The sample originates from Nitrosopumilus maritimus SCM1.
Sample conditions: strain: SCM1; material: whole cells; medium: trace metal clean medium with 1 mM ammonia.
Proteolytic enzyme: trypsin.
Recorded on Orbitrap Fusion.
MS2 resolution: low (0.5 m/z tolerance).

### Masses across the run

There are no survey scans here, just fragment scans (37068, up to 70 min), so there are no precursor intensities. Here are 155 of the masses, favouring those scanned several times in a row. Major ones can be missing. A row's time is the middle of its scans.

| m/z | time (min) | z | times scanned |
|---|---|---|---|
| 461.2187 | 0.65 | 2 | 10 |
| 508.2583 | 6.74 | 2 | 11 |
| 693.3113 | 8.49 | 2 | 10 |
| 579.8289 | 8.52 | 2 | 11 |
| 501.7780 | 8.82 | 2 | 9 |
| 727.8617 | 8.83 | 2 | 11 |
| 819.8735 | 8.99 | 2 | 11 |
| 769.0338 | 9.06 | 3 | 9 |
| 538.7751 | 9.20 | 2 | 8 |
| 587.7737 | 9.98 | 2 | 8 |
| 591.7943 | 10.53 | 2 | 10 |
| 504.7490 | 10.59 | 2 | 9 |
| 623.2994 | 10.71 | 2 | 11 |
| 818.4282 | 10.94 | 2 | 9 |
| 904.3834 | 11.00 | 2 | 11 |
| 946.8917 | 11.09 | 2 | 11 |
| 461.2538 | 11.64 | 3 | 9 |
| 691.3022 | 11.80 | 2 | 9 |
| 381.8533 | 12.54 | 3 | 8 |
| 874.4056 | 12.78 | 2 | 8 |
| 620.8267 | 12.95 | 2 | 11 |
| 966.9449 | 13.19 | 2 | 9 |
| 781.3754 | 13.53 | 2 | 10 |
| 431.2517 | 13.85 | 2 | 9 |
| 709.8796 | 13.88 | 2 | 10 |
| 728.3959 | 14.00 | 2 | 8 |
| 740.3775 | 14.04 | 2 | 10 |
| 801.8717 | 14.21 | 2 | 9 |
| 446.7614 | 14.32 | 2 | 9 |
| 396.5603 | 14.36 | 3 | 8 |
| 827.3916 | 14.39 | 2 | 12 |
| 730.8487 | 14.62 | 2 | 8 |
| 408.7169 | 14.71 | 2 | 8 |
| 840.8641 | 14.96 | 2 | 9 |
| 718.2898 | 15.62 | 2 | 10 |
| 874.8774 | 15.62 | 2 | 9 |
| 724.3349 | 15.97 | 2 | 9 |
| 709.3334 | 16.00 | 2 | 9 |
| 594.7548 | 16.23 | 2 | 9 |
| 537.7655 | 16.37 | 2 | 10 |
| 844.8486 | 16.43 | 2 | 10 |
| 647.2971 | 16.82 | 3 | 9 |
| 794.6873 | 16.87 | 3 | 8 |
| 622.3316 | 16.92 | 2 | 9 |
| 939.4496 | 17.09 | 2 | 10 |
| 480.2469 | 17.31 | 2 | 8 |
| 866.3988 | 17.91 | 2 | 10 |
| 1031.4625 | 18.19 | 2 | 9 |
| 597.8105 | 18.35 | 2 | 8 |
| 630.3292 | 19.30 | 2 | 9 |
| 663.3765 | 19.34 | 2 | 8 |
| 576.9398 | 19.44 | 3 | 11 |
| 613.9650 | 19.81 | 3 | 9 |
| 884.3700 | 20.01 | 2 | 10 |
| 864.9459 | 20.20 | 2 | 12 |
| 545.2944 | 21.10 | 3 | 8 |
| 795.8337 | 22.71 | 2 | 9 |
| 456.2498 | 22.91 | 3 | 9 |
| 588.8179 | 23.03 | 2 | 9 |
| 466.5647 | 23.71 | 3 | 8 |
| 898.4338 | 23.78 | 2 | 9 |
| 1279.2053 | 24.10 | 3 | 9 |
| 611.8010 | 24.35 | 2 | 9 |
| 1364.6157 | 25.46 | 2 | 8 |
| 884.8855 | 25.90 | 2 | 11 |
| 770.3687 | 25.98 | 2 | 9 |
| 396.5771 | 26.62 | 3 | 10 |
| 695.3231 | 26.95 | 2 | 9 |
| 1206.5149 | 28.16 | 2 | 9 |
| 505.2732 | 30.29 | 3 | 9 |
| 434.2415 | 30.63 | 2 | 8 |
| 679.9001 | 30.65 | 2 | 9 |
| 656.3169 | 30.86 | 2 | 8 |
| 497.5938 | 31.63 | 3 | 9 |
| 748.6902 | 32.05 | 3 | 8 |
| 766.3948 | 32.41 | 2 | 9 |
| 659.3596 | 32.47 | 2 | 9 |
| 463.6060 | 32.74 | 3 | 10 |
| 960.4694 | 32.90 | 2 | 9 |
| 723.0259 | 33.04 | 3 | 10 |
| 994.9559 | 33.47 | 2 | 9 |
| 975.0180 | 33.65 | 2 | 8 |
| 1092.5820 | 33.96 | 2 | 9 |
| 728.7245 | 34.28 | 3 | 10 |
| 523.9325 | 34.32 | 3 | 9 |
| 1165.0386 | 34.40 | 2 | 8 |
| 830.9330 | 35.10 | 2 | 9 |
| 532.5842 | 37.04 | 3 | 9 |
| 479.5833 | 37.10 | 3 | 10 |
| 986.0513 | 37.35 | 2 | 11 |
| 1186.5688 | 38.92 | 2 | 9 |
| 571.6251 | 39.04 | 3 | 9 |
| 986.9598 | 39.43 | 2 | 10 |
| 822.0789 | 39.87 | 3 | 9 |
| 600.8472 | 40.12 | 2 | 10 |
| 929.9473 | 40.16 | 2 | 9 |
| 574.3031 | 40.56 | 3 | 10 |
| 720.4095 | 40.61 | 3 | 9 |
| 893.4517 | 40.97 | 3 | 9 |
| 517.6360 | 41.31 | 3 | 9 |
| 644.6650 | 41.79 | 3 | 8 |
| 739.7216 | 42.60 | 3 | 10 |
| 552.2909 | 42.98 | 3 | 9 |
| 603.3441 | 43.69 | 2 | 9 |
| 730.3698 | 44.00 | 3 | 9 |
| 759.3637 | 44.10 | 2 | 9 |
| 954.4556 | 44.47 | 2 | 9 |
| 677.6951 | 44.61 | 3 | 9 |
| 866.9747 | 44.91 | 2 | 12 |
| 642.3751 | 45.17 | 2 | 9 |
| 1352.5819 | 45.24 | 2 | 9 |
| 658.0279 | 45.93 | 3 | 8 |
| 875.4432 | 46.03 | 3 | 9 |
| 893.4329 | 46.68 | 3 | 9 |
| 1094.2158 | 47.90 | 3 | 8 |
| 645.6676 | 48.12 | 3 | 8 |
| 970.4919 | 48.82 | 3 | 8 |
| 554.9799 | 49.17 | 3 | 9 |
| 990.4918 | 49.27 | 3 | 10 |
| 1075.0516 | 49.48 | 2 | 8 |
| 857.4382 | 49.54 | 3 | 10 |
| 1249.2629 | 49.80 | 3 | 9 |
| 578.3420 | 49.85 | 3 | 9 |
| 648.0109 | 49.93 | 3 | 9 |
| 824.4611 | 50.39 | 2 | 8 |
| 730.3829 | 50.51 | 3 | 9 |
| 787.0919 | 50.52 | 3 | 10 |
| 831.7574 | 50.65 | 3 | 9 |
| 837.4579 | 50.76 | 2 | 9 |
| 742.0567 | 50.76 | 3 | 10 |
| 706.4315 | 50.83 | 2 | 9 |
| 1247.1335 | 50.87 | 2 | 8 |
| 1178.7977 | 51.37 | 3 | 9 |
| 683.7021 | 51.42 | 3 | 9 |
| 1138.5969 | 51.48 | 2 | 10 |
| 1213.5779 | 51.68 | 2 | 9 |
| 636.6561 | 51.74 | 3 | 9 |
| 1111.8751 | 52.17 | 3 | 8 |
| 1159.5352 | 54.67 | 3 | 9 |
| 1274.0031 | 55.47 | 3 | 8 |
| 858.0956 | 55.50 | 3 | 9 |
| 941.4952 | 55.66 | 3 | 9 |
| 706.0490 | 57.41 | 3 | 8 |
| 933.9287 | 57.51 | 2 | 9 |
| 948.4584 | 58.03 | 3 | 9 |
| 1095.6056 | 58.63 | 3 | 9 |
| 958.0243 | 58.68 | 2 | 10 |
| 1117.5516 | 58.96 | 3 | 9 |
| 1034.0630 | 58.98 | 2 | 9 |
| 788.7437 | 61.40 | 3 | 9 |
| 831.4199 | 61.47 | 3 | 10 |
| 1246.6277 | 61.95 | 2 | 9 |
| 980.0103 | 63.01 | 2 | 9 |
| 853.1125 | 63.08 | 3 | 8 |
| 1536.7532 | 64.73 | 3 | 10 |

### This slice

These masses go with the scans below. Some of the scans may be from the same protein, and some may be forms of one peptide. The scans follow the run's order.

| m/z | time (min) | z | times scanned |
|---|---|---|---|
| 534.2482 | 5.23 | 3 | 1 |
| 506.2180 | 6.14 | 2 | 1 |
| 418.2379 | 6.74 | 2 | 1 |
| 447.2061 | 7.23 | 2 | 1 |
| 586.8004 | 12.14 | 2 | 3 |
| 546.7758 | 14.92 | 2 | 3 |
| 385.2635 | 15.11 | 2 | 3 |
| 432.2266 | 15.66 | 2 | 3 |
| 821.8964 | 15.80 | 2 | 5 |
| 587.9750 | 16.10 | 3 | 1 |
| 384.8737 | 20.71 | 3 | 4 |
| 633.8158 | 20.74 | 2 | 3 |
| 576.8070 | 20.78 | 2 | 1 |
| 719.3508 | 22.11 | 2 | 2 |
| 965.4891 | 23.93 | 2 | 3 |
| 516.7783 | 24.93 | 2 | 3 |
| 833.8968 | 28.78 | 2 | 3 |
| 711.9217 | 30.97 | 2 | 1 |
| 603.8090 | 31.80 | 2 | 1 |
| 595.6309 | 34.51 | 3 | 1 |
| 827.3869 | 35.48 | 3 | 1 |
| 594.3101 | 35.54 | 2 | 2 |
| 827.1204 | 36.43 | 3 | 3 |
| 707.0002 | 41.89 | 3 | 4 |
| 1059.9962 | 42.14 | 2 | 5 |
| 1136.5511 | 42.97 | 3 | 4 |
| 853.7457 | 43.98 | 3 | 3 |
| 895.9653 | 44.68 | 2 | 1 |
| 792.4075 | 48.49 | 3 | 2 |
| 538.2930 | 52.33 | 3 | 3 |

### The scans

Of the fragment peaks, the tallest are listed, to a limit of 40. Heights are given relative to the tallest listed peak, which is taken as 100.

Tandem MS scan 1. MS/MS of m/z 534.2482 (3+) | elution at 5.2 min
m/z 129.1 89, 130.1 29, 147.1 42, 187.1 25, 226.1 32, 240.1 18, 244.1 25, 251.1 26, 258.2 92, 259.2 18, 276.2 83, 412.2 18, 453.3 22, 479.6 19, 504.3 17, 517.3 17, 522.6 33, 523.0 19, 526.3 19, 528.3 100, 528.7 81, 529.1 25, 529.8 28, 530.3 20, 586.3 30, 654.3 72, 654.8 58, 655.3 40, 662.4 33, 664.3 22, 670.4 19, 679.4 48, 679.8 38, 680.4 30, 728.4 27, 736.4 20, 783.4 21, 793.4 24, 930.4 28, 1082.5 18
Top candidate: ENGEIKHEC[Carbamidomethyl]LDEK
Conf.: 99%
Alternative assignments: none
Interpreted peaks: 129.1 y1-H2O, 147.1 y1, 226.1 b2-H2O, 244.1 b2, 258.2 y2-H2O, 276.2 y2, 412.2 b4-H2O, 453.3 y11^3, 504.3 y4, 526.3 b5-NH3, 528.3 prec-H2O^3, 586.3 y9^2, 654.3 b11-H2O^2, 664.3 y5, 670.4 y11-H2O^2, 679.4 y11^2, 736.4 y12^2, 793.4 y6, 930.4 y7

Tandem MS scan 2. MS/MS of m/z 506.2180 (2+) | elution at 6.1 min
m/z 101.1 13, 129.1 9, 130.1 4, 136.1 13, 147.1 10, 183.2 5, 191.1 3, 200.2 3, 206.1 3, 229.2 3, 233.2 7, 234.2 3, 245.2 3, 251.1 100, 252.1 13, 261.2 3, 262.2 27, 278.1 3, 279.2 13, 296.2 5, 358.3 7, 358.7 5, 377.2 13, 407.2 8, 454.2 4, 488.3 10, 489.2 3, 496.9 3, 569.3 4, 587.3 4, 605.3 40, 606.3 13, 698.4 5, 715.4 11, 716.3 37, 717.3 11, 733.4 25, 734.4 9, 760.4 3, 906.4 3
Top candidate: DYQVEDDK
Conf.: 99%
Alternative assignments: none
Interpreted peaks: 129.1 y1-H2O, 136.1 imm Y, 147.1 y1, 245.2 y2-NH3, 251.1 a2, 261.2 b2-H2O, 262.2 y2, 279.2 b2, 358.3 y6-H2O^2, 377.2 y3, 407.2 b3, 488.3 b4-H2O or y4-H2O, 587.3 y5-H2O, 605.3 y5, 606.3 y5 iso1, 715.4 y6-H2O, 716.3 y6-NH3, 717.3 y6-NH3 iso1, 733.4 y6, 734.4 y6 iso1

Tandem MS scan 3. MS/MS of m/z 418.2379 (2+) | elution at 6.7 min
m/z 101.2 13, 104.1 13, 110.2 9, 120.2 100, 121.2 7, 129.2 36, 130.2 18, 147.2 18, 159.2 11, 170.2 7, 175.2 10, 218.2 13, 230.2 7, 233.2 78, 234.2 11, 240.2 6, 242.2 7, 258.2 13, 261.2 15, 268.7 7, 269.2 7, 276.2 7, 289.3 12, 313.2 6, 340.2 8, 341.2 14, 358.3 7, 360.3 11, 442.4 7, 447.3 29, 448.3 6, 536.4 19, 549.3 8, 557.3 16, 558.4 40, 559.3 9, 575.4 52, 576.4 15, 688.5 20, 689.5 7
Top candidate: FLQSAAAK
Conf.: 99%
Alternative assignments: none
Interpreted peaks: 129.2 y1-H2O, 147.2 y1, 218.2 y2, 233.2 a2, 261.2 b2, 289.3 y3, 360.3 y4, 447.3 y5, 557.3 y6-H2O, 558.4 y6-NH3, 559.3 y6-NH3 iso1, 575.4 y6, 576.4 y6 iso1, 688.5 y7

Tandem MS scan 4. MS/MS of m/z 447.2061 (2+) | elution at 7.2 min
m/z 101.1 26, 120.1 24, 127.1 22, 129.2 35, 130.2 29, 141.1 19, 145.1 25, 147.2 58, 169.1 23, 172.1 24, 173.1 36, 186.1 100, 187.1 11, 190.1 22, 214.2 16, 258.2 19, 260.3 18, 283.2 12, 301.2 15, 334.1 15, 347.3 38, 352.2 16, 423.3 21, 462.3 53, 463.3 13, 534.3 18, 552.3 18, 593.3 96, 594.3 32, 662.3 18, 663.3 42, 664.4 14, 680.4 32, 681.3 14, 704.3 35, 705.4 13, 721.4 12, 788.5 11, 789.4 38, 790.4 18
Top candidate: DGQMDSLK
Conf.: 99%
Alternative assignments: none
Interpreted peaks: 129.2 y1-H2O, 145.1 a2, 147.2 y1, 173.1 b2, 260.3 y2, 283.2 b3-H2O, 301.2 b3, 347.3 y3, 462.3 y4, 463.3 y4 iso1, 593.3 y5, 594.3 y5 iso1, 721.4 y6

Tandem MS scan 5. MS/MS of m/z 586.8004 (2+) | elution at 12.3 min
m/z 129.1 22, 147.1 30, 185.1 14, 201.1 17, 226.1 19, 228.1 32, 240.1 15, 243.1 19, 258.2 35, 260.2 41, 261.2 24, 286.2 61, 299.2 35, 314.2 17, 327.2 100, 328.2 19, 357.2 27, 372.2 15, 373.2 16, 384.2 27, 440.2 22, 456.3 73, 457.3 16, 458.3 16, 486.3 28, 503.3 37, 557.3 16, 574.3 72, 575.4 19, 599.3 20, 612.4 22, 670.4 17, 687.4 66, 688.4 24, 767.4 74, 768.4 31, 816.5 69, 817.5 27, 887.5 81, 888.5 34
Top candidate: GDIAELANQNK
Conf.: 99%
Alternative assignments: none
Interpreted peaks: 129.1 y1-H2O, 147.1 y1, 243.1 y2-H2O, 258.2 a3, 261.2 y2, 286.2 b3, 357.2 b4, 372.2 y3-NH3, 458.3 a5, 486.3 b5, 503.3 y4, 557.3 y5-NH3, 574.3 y5, 575.4 y5 iso1, 599.3 b6, 670.4 b7, 687.4 y6, 688.4 y6 iso1, 767.4 b8-NH3, 768.4 b8-NH3 iso1, 816.5 y7, 817.5 y7 iso1, 887.5 y8, 888.5 y8 iso1

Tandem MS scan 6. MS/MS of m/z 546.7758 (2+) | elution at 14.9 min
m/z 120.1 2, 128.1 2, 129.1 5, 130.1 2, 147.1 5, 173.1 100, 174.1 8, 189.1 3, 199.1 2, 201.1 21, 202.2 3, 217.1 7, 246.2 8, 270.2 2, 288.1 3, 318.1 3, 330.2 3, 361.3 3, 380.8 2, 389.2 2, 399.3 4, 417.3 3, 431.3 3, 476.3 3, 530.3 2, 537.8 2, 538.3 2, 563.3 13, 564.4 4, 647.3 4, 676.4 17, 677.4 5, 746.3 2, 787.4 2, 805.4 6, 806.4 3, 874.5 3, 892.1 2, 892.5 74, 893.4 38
Top candidate: SISELSDDVK
Conf.: 99%
Alternative assignments: none
Interpreted peaks: 129.1 y1-H2O, 147.1 y1, 173.1 a2, 201.1 b2, 246.2 y2, 270.2 b3-H2O, 288.1 b3, 361.3 y3, 389.2 a4, 399.3 b4-H2O, 417.3 b4, 476.3 y4, 530.3 b5, 563.3 y5, 564.4 y5 iso1, 676.4 y6, 677.4 y6 iso1, 787.4 y7-H2O, 805.4 y7, 806.4 y7 iso1, 874.5 y8-H2O, 892.5 y8, 893.4 y8 iso1

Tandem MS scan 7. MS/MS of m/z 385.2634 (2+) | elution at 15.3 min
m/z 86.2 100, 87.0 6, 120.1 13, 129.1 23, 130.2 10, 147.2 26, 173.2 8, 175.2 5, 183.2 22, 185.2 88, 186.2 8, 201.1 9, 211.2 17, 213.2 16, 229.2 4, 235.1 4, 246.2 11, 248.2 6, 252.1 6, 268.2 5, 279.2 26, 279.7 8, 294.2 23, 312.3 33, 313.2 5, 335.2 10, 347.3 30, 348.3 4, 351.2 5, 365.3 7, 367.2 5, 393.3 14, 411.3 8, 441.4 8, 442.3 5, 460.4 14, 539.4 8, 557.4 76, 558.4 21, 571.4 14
Top candidate: IVPLTVK
Conf.: 99%
Alternative assignments: none
Interpreted peaks: 129.1 y1-H2O, 147.2 y1, 185.2 a2, 213.2 b2, 229.2 y2-NH3, 246.2 y2, 279.2 y5^2, 347.3 y3, 460.4 y4, 539.4 y5-H2O, 557.4 y5, 558.4 y5 iso1

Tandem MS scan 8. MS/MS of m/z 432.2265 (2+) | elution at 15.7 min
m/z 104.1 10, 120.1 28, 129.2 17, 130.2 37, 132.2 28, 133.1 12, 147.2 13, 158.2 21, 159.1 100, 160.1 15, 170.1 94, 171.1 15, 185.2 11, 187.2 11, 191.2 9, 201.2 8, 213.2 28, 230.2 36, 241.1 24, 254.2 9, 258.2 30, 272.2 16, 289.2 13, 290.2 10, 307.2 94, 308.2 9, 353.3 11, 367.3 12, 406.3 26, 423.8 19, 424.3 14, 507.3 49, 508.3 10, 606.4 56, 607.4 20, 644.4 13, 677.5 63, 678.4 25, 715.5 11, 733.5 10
Top candidate: WAVTVC[Carbamidomethyl]K
Conf.: 99%
Alternative assignments: none
Interpreted peaks: 129.2 y1-H2O, 130.2 y1-NH3, 147.2 y1, 230.2 a2, 254.2 y4^2, 258.2 b2, 289.2 y2-H2O, 307.2 y2, 406.3 y3, 507.3 y4, 508.3 y4 iso1, 606.4 y5, 607.4 y5 iso1, 677.5 y6, 678.4 y6 iso1

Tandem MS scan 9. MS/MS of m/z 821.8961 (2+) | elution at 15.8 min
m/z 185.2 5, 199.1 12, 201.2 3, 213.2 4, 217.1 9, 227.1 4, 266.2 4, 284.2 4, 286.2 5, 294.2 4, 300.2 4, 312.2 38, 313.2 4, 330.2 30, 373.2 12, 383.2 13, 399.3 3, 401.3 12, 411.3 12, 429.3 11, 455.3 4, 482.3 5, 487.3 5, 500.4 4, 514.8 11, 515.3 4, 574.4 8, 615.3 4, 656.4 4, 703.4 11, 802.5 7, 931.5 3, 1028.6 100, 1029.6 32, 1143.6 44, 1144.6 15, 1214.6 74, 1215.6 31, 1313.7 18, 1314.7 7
Top candidate: ESLVADPEVESNPEK
Conf.: 99%
Alternative assignments: none
Interpreted peaks: 199.1 b2-H2O, 217.1 b2, 312.2 b3-H2O, 330.2 b3, 373.2 y3, 401.3 a4, 411.3 b4-H2O, 429.3 b4, 482.3 b5-H2O, 487.3 y4, 500.4 b5, 514.8 y9^2, 574.4 y5, 615.3 b6, 703.4 y6, 802.5 y7, 931.5 y8, 1028.6 y9, 1029.6 y9 iso1, 1143.6 y10, 1144.6 y10 iso1, 1214.6 y11, 1215.6 y11 iso1, 1313.7 y12, 1314.7 y12 iso1

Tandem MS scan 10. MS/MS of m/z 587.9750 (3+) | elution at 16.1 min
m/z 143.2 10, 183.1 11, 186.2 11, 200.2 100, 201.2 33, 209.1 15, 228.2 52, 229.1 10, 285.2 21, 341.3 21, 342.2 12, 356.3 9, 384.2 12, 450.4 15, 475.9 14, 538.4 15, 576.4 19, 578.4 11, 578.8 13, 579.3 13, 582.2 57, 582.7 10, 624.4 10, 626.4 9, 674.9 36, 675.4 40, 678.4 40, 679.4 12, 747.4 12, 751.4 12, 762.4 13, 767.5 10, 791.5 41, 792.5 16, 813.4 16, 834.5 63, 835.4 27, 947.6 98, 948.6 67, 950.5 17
Top candidate: QTALPTTVHC[Carbamidomethyl]DHLIR
Conf.: 90%
Alternative assignments: none
Interpreted peaks: 384.2 y3-NH3 or y9^3, 450.4 y11^3, 538.4 y4, 582.2 prec-H2O^3, 626.4 y10^2, 674.9 y11^2, 813.4 y6, 950.5 y7

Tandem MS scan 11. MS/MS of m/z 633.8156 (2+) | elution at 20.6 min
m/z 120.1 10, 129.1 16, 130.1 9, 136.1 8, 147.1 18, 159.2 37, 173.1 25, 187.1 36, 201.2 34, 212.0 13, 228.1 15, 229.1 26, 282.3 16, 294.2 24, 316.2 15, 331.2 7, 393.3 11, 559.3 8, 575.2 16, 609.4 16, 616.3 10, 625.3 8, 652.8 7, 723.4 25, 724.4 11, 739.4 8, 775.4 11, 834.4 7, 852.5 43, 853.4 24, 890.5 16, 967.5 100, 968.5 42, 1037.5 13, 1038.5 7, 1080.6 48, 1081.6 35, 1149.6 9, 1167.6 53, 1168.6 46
Top candidate: VSLDENSEVFK
Conf.: 99%
Alternative assignments: none
Interpreted peaks: 120.1 imm F, 129.1 y1-H2O, 147.1 y1, 159.2 a2, 187.1 b2, 282.3 b3-H2O, 294.2 y2, 393.3 y3, 609.4 y5, 723.4 y6, 724.4 y6 iso1, 834.4 y7-H2O, 852.5 y7, 853.4 y7 iso1, 967.5 y8, 968.5 y8 iso1, 1080.6 y9, 1081.6 y9 iso1, 1149.6 y10-H2O, 1167.6 y10, 1168.6 y10 iso1

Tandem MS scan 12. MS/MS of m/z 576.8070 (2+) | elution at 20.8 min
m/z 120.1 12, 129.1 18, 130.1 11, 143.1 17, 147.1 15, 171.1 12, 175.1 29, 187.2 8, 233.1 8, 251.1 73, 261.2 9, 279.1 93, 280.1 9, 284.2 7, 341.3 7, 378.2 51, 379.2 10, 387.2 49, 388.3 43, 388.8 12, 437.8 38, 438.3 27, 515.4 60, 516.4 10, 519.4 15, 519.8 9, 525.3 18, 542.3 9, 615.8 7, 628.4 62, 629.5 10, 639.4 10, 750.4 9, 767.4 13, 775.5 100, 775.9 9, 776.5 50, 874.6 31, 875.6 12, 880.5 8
Top candidate: DYVFLKPDR
Conf.: 99%
Alternative assignments: none
Interpreted peaks: 120.1 imm F, 175.1 y1, 251.1 a2, 261.2 b2-H2O, 279.1 b2, 378.2 b3, 379.2 b3 iso1, 387.2 y3, 437.8 y7^2, 515.4 y4, 516.4 y4 iso1, 519.4 y8^2, 525.3 b4, 628.4 y5, 629.5 y5 iso1, 775.5 y6, 874.6 y7, 875.6 y7 iso1

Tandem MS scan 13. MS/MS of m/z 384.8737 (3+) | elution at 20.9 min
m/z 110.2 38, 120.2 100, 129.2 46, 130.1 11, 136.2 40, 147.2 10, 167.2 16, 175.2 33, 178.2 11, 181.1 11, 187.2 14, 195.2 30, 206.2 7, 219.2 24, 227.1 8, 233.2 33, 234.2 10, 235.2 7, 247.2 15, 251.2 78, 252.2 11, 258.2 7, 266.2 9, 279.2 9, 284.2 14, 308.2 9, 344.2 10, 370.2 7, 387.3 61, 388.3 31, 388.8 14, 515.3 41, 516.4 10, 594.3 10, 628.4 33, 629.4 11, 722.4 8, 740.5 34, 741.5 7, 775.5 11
The same neutral mass as scan 12, in a different charge state and at about the same time. The peaks in common include scan 12's b2, y1, y3, y4, y5 and y6.
Top candidate: DYVFLKPDR
Conf.: 99%
Alternative assignments: none
Interpreted peaks: 120.2 imm F, 136.2 imm Y, 175.2 y1, 251.2 a2, 258.2 y4^2, 279.2 b2, 370.2 y3-NH3, 387.3 y3, 515.3 y4, 516.4 y4 iso1, 628.4 y5, 629.4 y5 iso1, 775.5 y6

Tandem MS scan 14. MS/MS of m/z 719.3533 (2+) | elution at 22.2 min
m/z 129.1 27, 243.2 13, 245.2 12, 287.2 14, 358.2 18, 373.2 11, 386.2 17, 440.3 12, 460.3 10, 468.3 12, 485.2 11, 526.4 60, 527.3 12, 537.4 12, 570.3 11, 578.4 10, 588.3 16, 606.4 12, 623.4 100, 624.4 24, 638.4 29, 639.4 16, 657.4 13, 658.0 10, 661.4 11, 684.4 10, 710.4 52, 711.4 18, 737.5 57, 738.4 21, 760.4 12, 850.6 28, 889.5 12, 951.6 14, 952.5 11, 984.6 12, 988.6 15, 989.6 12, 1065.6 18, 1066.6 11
Top candidate: DEQNTIVTTFNR
Conf.: 99%
Alternative assignments: none
Interpreted peaks: 245.2 b2, 373.2 b3, 537.4 y4, 570.3 b5-H2O, 588.3 b5, 638.4 y5, 639.4 y5 iso1, 684.4 b6-NH3, 710.4 prec-H2O^2, 737.5 y6, 738.4 y6 iso1, 850.6 y7, 951.6 y8, 952.5 y8 iso1, 984.6 b9-H2O, 1065.6 y9, 1066.6 y9 iso1

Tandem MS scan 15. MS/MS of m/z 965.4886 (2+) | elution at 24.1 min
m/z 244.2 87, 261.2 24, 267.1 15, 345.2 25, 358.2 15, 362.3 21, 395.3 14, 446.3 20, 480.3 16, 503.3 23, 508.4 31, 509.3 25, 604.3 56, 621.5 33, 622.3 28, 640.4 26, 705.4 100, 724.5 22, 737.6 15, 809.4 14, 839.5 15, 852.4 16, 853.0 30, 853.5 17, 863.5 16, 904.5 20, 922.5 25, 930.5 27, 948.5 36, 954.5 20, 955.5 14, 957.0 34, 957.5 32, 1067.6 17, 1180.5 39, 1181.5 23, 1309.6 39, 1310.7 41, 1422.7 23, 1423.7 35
Top candidate: ILSGHLNQIDDTNFTGGK
Conf.: 99%
Alternative assignments: none
Interpreted peaks: 244.2 y3-NH3, 261.2 y3, 345.2 y4-NH3, 362.3 y4, 508.4 b5, 509.3 y5, 621.5 b6, 724.5 y7, 839.5 y8, 852.4 y16^2, 863.5 b8, 954.5 y9, 955.5 y9 iso1, 1067.6 y10, 1309.6 y12, 1422.7 y13

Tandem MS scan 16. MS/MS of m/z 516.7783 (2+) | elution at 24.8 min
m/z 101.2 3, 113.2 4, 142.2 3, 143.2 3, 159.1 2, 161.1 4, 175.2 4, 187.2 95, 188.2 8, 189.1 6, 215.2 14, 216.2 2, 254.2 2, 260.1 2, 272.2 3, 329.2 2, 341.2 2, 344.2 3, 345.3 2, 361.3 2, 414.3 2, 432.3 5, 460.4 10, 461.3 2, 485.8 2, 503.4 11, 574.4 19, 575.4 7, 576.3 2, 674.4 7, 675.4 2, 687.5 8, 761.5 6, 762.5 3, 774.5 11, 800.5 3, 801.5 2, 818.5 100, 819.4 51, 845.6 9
Top candidate: TIGSVDVWR
Conf.: 99%
Alternative assignments: none
Interpreted peaks: 159.1 imm W, 175.2 y1, 187.2 a2, 215.2 b2, 254.2 b3-H2O, 272.2 b3, 341.2 b4-H2O, 344.2 y2-NH3, 361.3 y2, 460.4 y3, 461.3 y3 iso1, 674.4 y5, 675.4 y5 iso1, 761.5 y6, 762.5 y6 iso1, 800.5 y7-H2O, 818.5 y7, 819.4 y7 iso1

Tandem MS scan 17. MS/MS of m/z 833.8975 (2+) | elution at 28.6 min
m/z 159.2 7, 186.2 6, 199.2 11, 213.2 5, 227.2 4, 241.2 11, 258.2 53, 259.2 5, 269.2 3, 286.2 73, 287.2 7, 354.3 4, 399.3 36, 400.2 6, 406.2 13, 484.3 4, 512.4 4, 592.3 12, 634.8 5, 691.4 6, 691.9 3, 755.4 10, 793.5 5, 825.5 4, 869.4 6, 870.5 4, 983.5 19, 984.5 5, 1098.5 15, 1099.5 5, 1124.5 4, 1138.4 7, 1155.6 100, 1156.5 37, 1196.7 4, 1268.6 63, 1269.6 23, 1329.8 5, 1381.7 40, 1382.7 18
Top candidate: WVIIGDNNYGEGSSR
Conf.: 99%
Alternative assignments: none
Interpreted peaks: 258.2 a2, 269.2 b2-NH3, 286.2 b2, 399.3 b3, 400.2 b3 iso1, 406.2 y4, 484.3 a4, 512.4 b4, 592.3 y6, 634.8 y12^2, 691.4 y13^2, 755.4 y7, 869.4 y8, 870.5 y8 iso1, 983.5 y9, 984.5 y9 iso1, 1098.5 y10, 1099.5 y10 iso1, 1138.4 y11-NH3, 1155.6 y11, 1156.5 y11 iso1, 1268.6 y12, 1269.6 y12 iso1, 1381.7 y13, 1382.7 y13 iso1

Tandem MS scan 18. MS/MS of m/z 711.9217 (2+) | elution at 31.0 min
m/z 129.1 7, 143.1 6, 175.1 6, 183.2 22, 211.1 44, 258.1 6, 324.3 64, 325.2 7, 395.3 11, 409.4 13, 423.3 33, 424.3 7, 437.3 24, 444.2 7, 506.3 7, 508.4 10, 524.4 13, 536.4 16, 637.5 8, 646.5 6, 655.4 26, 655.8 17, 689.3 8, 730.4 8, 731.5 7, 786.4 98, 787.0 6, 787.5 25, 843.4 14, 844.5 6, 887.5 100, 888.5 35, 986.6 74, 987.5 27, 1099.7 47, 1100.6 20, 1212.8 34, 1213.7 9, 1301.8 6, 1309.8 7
Top candidate: IPLLVTPGSEQIR
Conf.: 99%
Alternative assignments: none
Interpreted peaks: 175.1 y1, 183.2 a2, 211.1 b2, 324.3 b3, 409.4 a4, 437.3 b4, 444.2 y8^2, 508.4 a5, 536.4 b5, 637.5 b6, 646.5 y12-H2O^2, 655.4 y12^2, 689.3 y6, 786.4 y7, 887.5 y8, 888.5 y8 iso1, 986.6 y9, 987.5 y9 iso1, 1099.7 y10, 1100.6 y10 iso1, 1212.8 y11, 1213.7 y11 iso1, 1309.8 y12

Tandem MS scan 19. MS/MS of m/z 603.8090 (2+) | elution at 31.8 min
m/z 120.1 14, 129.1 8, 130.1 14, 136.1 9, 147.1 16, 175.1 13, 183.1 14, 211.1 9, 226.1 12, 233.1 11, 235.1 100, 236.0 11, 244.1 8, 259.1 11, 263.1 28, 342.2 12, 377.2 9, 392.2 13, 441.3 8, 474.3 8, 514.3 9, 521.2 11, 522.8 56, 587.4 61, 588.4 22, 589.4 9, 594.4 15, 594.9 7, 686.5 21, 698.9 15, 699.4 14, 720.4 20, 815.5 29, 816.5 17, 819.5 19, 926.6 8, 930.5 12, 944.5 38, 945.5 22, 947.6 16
Top candidate: DFEEVPIMVK
Conf.: 99%
Alternative assignments: none
Interpreted peaks: 120.1 imm F, 129.1 y1-H2O, 130.1 y1-NH3, 147.1 y1, 235.1 a2, 263.1 b2, 377.2 y3, 392.2 b3, 521.2 b4, 587.4 y5, 588.4 y5 iso1, 594.9 prec-H2O^2, 686.5 y6, 699.4 b6-H2O, 815.5 y7, 816.5 y7 iso1, 926.6 y8-H2O, 944.5 y8, 945.5 y8 iso1

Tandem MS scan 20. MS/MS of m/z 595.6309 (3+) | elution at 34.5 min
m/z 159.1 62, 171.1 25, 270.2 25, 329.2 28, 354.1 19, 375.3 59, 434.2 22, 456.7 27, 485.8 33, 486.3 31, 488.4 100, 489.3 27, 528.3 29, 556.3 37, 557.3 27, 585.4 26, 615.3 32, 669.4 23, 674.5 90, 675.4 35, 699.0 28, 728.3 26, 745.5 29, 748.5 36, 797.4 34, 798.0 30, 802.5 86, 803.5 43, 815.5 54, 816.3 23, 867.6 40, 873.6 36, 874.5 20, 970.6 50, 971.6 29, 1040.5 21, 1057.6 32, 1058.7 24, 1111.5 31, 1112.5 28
Top candidate: C[Carbamidomethyl]TTDHISPAGAWLSLR
Conf.: 99%
Alternative assignments: none
Interpreted peaks: 159.1 imm W, 270.2 y2-H2O, 375.3 y3, 456.7 b8^2, 485.8 y9^2, 488.4 y4, 489.3 y4 iso1, 556.3 b11^2, 615.3 b5, 674.5 y5, 675.4 y5 iso1, 728.3 b6, 745.5 y6, 802.5 y7, 803.5 y7 iso1, 815.5 b7, 816.3 b7 iso1, 873.6 y8, 874.5 y8 iso1, 970.6 y9, 971.6 y9 iso1, 1040.5 b10, 1057.6 y10, 1058.7 y10 iso1, 1111.5 b11, 1112.5 b11 iso1

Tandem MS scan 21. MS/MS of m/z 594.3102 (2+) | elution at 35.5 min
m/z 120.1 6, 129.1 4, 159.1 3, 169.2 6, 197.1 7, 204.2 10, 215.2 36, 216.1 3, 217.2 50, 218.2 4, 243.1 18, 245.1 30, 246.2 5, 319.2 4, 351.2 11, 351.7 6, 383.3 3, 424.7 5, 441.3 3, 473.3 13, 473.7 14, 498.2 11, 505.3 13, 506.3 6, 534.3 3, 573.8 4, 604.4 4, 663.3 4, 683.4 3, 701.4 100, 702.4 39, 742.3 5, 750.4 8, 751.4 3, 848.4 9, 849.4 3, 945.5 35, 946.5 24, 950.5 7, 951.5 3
Top candidate: LEPFPVWDGK
Conf.: 99%
Alternative assignments: none
Interpreted peaks: 120.1 imm F, 129.1 y1-H2O, 159.1 imm W, 204.2 y2, 215.2 a2, 243.1 b2, 319.2 y3, 351.2 y6^2, 424.7 y7^2, 473.3 y8^2, 505.3 y4, 506.3 y4 iso1, 604.4 y5, 701.4 y6, 702.4 y6 iso1, 848.4 y7, 849.4 y7 iso1, 945.5 y8, 946.5 y8 iso1

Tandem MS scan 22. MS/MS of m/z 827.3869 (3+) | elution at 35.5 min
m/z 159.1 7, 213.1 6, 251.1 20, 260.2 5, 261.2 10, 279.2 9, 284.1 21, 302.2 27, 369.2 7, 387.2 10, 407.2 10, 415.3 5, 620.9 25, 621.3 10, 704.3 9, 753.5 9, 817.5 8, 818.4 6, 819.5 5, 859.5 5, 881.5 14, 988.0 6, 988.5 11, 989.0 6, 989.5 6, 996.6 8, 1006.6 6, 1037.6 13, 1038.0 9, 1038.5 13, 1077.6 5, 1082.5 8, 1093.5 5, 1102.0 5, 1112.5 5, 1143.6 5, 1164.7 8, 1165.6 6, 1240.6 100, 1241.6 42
Top candidate: DYQVEDDKHWSFLIDDNVNK
Conf.: 90%
Alternative assignments: none
Interpreted peaks: 159.1 imm W, 251.1 a2, 261.2 y2, 279.2 b2, 407.2 b3, 704.3 y6, 817.5 y7, 988.0 y16^2, 1037.6 y17^2, 1077.6 y9, 1112.5 b9-H2O, 1164.7 y10, 1165.6 y10 iso1

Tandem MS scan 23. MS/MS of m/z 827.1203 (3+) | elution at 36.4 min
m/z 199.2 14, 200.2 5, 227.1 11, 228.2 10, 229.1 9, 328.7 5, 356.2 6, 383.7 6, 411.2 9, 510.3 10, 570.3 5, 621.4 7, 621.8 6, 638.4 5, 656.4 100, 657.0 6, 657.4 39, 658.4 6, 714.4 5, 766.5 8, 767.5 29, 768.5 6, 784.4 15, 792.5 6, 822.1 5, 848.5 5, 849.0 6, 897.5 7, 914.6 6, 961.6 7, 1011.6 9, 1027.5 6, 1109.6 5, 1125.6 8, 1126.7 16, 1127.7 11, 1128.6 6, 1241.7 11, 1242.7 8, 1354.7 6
Top candidate: ILEDDKISLVDLNNLQPGQQVK
Conf.: 99%
Alternative assignments: none
Interpreted peaks: 199.2 a2, 227.1 b2, 328.7 y6^2, 621.4 b11^2, 638.4 y6-H2O, 656.4 y6, 714.4 b6, 766.5 y7-H2O, 767.5 y7-NH3, 768.5 y7-NH3 iso1, 784.4 y7, 848.5 b15^2, 914.6 b8, 1011.6 y9, 1027.5 b9, 1109.6 b10-NH3, 1125.6 y10, 1126.7 b10, 1127.7 b10 iso1, 1241.7 b11, 1242.7 b11 iso1, 1354.7 b12

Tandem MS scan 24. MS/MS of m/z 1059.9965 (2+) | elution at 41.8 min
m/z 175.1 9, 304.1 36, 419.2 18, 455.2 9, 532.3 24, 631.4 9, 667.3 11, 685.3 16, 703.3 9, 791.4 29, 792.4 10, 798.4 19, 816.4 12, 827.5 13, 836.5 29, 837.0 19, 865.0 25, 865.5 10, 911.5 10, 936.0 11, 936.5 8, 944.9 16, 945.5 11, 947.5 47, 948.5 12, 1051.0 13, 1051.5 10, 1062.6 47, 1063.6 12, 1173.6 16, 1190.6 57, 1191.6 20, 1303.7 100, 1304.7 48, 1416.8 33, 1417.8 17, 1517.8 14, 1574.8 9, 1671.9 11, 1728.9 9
Top candidate: TEC[Carbamidomethyl]GPGTILQDGVC[Carbamidomethyl]VLDER
Conf.: 99%
Alternative assignments: none
Interpreted peaks: 175.1 y1, 304.1 y2, 419.2 y3, 532.3 y4, 631.4 y5, 685.3 b7-H2O, 703.3 b7, 791.4 y6, 792.4 y6 iso1, 798.4 b8-H2O, 816.4 b8, 827.5 y15-H2O^2, 836.5 y15^2, 865.0 y16^2, 911.5 b9-H2O, 936.0 y17-H2O^2, 944.9 y17^2, 947.5 y8, 948.5 y8 iso1, 1051.0 prec-H2O^2, 1062.6 y9, 1063.6 y9 iso1, 1173.6 y10-NH3, 1190.6 y10, 1191.6 y10 iso1, 1303.7 y11, 1304.7 y11 iso1, 1416.8 y12, 1417.8 y12 iso1, 1517.8 y13, 1574.8 y14, 1671.9 y15, 1728.9 y16

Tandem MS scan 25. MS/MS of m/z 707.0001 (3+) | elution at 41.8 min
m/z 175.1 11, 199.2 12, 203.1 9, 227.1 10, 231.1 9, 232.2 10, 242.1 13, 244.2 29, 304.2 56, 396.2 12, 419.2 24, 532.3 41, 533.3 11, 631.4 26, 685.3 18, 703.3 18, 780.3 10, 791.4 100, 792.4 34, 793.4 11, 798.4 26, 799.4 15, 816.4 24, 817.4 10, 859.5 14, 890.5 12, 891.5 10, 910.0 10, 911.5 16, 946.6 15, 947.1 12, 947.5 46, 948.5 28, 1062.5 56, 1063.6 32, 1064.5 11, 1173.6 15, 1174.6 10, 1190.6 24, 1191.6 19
Same neutral mass as scan 24, at another charge and at about the same time. Shared peaks include scan 24's y2, y3, y4, y5, y6, y8, y9 and y10.
Top candidate: TEC[Carbamidomethyl]GPGTILQDGVC[Carbamidomethyl]VLDER
Conf.: 99%
Alternative assignments: none
Interpreted peaks: 175.1 y1, 203.1 a2, 231.1 b2, 304.2 y2, 396.2 y6^2, 419.2 y3, 532.3 y4, 533.3 y4 iso1, 631.4 y5, 685.3 b7-H2O, 703.3 b7, 791.4 y6, 792.4 y6 iso1, 798.4 b8-H2O, 799.4 b8-H2O iso1, 816.4 b8, 817.4 b8 iso1, 890.5 y7, 911.5 b9-H2O, 947.5 y8, 948.5 y8 iso1, 1062.5 y9, 1063.6 y9 iso1, 1190.6 y10, 1191.6 y10 iso1

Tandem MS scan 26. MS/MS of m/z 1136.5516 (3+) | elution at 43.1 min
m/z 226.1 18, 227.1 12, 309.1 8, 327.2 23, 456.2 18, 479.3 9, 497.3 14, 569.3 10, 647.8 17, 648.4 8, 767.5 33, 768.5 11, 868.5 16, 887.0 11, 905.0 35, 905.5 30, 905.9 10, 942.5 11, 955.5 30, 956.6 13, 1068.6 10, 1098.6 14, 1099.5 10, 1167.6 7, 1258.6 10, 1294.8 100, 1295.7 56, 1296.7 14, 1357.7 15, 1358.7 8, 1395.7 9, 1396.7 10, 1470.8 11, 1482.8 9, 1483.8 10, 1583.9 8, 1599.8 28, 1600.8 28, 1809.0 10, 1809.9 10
Top candidate: C[Carbamidomethyl]GPGTILQDGVC[Carbamidomethyl]VLEPQTSTPEISTPTSTSFK
Conf.: 90%
Alternative assignments: none
Interpreted peaks: 456.2 b5-NH3, 569.3 y5, 647.8 y12^2, 767.5 y7, 768.5 y7 iso1, 868.5 y8, 905.0 y17^2, 942.5 b9, 955.5 y9, 956.6 y9 iso1, 1068.6 y10, 1098.6 b11, 1099.5 b11 iso1, 1258.6 b12, 1294.8 y12, 1295.7 y12 iso1, 1357.7 b13, 1358.7 b13 iso1, 1395.7 y13, 1470.8 b14, 1482.8 y14, 1583.9 y15, 1599.8 b15, 1600.8 b15 iso1, 1809.0 y17, 1809.9 y17 iso1

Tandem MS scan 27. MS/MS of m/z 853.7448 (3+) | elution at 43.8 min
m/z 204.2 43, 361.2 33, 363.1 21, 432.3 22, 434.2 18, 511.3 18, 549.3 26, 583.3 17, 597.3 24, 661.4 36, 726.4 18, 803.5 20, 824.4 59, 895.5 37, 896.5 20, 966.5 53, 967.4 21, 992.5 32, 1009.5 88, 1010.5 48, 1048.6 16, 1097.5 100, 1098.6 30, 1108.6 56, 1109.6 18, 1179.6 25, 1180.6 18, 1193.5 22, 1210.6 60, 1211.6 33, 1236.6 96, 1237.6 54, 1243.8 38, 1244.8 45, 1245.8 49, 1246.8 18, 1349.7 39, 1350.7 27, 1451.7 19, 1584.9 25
Top candidate: GHLDNLSDNMLLGAVNAYNDEVGK
Conf.: 99%
Alternative assignments: none
Interpreted peaks: 204.2 y2, 432.3 y4, 549.3 b10^2, 661.4 y6, 726.4 b14^2, 824.4 y7, 895.5 y8, 896.5 y8 iso1, 966.5 b9, 967.4 b9 iso1, 992.5 y9-NH3, 1009.5 y9, 1010.5 y9 iso1, 1097.5 b10, 1098.6 b10 iso1, 1108.6 y10, 1109.6 y10 iso1, 1179.6 y11, 1180.6 y11 iso1, 1193.5 b11-NH3, 1210.6 b11, 1211.6 b11 iso1, 1236.6 y12, 1237.6 y12 iso1, 1349.7 y13, 1350.7 y13 iso1, 1451.7 b14

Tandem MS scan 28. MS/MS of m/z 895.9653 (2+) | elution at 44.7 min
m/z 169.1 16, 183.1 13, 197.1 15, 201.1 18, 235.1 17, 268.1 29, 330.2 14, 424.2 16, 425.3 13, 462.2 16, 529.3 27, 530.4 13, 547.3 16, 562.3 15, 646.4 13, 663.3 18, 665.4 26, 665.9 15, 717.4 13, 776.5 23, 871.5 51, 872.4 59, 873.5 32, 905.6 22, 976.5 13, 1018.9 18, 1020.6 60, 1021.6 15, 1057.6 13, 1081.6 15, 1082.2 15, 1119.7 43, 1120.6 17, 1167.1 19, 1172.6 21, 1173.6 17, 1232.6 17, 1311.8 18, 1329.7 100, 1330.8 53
Top candidate: LSFNPLVDELTAADGTK
Conf.: 99%
Alternative assignments: none
Interpreted peaks: 183.1 b2-H2O, 201.1 b2, 330.2 b3-H2O, 462.2 b4, 562.3 y6, 646.4 y7-NH3, 663.3 y7, 665.4 y13^2, 776.5 y8, 905.6 y9, 1020.6 y10, 1021.6 y10 iso1, 1119.7 y11, 1120.6 y11 iso1, 1232.6 y12, 1311.8 y13-H2O, 1329.7 y13, 1330.8 y13 iso1

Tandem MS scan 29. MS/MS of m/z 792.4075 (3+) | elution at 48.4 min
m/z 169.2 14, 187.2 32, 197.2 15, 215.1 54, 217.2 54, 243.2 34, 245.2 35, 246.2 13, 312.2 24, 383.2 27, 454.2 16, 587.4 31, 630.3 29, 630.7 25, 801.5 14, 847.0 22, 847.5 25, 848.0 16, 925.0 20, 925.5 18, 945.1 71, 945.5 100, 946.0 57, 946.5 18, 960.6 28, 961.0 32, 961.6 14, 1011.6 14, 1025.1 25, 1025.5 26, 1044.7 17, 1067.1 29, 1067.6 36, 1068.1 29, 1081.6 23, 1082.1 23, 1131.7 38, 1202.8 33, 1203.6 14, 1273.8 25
Against scan 21, this peptide measures about 1187.59 Da heavier. Shared peaks include that scan's b2. Moved by the same mass, divided by the ion's charge: scan 21's y6^2 to 945.1 (y16^2 here), y8^2 to 1067.1 (y18^2 here).
Top candidate: LEPFPVWDGKDFEEVPIMVK
Conf.: 90%
Alternative assignments: none
Interpreted peaks: 215.1 a2, 243.2 b2, 312.2 a3, 587.4 y5, 630.7 y16^3, 847.0 y14^2, 945.1 y16^2, 1067.1 y18^2, 1131.7 y19^2

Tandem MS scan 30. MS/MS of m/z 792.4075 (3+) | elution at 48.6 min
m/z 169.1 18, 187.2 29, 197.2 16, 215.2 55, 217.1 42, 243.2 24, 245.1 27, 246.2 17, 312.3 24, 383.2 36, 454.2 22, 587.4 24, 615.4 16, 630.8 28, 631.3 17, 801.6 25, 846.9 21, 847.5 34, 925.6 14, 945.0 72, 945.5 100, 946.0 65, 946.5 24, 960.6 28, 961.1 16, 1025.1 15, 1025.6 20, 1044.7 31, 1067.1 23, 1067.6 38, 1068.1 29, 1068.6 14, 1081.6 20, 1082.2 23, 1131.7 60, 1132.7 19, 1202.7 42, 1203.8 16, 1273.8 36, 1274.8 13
Same precursor as scan 29 and at about the same time. Shared peaks include that scan's b2, y5, y14^2, y16^2, y16^3, y18^2 and y19^2.
Top candidate: LEPFPVWDGKDFEEVPIMVK
Conf.: 90%
Alternative assignments: none
Interpreted peaks: 215.2 a2, 243.2 b2, 312.3 a3, 587.4 y5, 630.8 y16^3, 846.9 y14^2, 945.0 y16^2, 1067.1 y18^2, 1131.7 y19^2

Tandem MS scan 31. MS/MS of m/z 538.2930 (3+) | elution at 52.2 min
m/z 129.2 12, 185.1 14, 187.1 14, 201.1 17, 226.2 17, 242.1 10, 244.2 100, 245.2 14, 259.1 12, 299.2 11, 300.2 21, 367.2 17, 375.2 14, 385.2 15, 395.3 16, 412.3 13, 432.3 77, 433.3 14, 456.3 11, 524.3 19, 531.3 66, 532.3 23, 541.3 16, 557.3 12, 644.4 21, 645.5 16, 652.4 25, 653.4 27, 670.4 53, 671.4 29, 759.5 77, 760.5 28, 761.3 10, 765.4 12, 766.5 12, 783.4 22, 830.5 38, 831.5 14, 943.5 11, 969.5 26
Top candidate: QLGIEELADLVGMPK
Conf.: 99%
Alternative assignments: none
Interpreted peaks: 129.2 y1-H2O, 226.2 y2-H2O, 242.1 b2, 244.2 y2, 299.2 b3, 375.2 y3, 395.3 b4-NH3, 412.3 b4, 432.3 y4, 433.3 y4 iso1, 524.3 b5-NH3, 531.3 y5, 532.3 y5 iso1, 541.3 b5, 644.4 y6, 652.4 b6-H2O, 653.4 b6-NH3, 670.4 b6, 671.4 b6 iso1, 759.5 y7, 760.5 y7 iso1, 765.4 b7-H2O, 783.4 b7, 830.5 y8, 831.5 y8 iso1, 943.5 y9, 969.5 b9

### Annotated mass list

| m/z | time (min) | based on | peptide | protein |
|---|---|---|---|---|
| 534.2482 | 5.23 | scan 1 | ENGEIKHEC[Carbamidomethyl]LDEK | Uncharacterized protein (A9A3N7) |
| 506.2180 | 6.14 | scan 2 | DYQVEDDK | Uncharacterized protein (A9A3N7) |
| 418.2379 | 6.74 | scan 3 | FLQSAAAK | Aconitate hydratase (A9A4S4) |
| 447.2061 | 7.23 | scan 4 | DGQMDSLK | Aconitate hydratase (A9A4S4) |
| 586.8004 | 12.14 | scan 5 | GDIAELANQNK | Aconitate hydratase (A9A4S4) |
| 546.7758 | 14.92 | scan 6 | SISELSDDVK | Aconitate hydratase (A9A4S4) |
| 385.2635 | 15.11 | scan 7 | IVPLTVK | Uncharacterized protein (A9A3N7) |
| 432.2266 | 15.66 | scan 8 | WAVTVC[Carbamidomethyl]K | Uncharacterized protein (A9A3N7) |
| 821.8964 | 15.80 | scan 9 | ESLVADPEVESNPEK | Aconitate hydratase (A9A4S4) |
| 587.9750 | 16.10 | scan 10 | QTALPTTVHC[Carbamidomethyl]DHLIR | Aconitate hydratase (A9A4S4) |
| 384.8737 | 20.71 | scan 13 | DYVFLKPDR | Aconitate hydratase (A9A4S4) |
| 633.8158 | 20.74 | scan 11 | VSLDENSEVFK | Aconitate hydratase (A9A4S4) |
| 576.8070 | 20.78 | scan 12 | DYVFLKPDR | Aconitate hydratase (A9A4S4) |
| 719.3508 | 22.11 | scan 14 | DEQNTIVTTFNR | Aconitate hydratase (A9A4S4) |
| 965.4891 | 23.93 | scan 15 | ILSGHLNQIDDTNFTGGK | Aconitate hydratase (A9A4S4) |
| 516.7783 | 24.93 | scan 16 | TIGSVDVWR | Uncharacterized protein (A9A3N7) |
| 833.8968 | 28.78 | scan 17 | WVIIGDNNYGEGSSR | Aconitate hydratase (A9A4S4) |
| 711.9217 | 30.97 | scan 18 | IPLLVTPGSEQIR | Aconitate hydratase (A9A4S4) |
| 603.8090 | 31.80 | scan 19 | DFEEVPIMVK | Aconitate hydratase (A9A4S4) |
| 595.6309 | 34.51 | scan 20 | C[Carbamidomethyl]TTDHISPAGAWLSLR | Aconitate hydratase (A9A4S4) |
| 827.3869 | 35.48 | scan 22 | DYQVEDDKHWSFLIDDNVNK | Uncharacterized protein (A9A3N7) |
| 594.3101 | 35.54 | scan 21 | LEPFPVWDGK | Aconitate hydratase (A9A4S4) |
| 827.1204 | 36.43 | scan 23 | ILEDDKISLVDLNNLQPGQQVK | Aconitate hydratase (A9A4S4) |
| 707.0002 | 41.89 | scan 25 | TEC[Carbamidomethyl]GPGTILQDGVC[Carbamidomethyl]VLDER | Uncharacterized protein (A9A1H4) |
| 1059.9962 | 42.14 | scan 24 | TEC[Carbamidomethyl]GPGTILQDGVC[Carbamidomethyl]VLDER | Uncharacterized protein (A9A1H4) |
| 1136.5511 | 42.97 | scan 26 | C[Carbamidomethyl]GPGTILQDGVC[Carbamidomethyl]VLEPQTSTPEISTPTSTSFK | Uncharacterized protein (A9A1H4) |
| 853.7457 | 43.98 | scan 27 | GHLDNLSDNMLLGAVNAYNDEVGK | Aconitate hydratase (A9A4S4) |
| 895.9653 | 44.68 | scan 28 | LSFNPLVDELTAADGTK | Aconitate hydratase (A9A4S4) |
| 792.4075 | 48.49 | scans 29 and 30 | LEPFPVWDGKDFEEVPIMVK | Aconitate hydratase (A9A4S4) |
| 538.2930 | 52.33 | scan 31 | QLGIEELADLVGMPK | Uncharacterized protein (A9A3N7) |

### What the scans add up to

- Scans 1, 2, 7, 8, 16, 22 and 31: 7 peptides of Uncharacterized protein (Nmar_1403, A9A3N7). These scans cover residues 26-34, 47-61, 68-74 and 89-128 of its 132 residues.
- Scans 3, 4, 5, 6, 9, 10, 11, 12, 13, 14, 15, 17, 18, 19, 20, 21, 23, 27, 28, 29 and 30: 19 peptides of Aconitate hydratase (Nmar_1482, A9A4S4). These scans cover residues 38-64, 86-100, 111-129, 282-307, 335-344, 387-399, 405-412, 438-449, 480-496, 544-563, 568-607, 633-647 and 694-715 of its 754 residues.
- Scans 24, 25 and 26: 2 peptides of Uncharacterized protein (Nmar_1257, A9A1H4). These scans cover residues 212-262 of its 297 residues.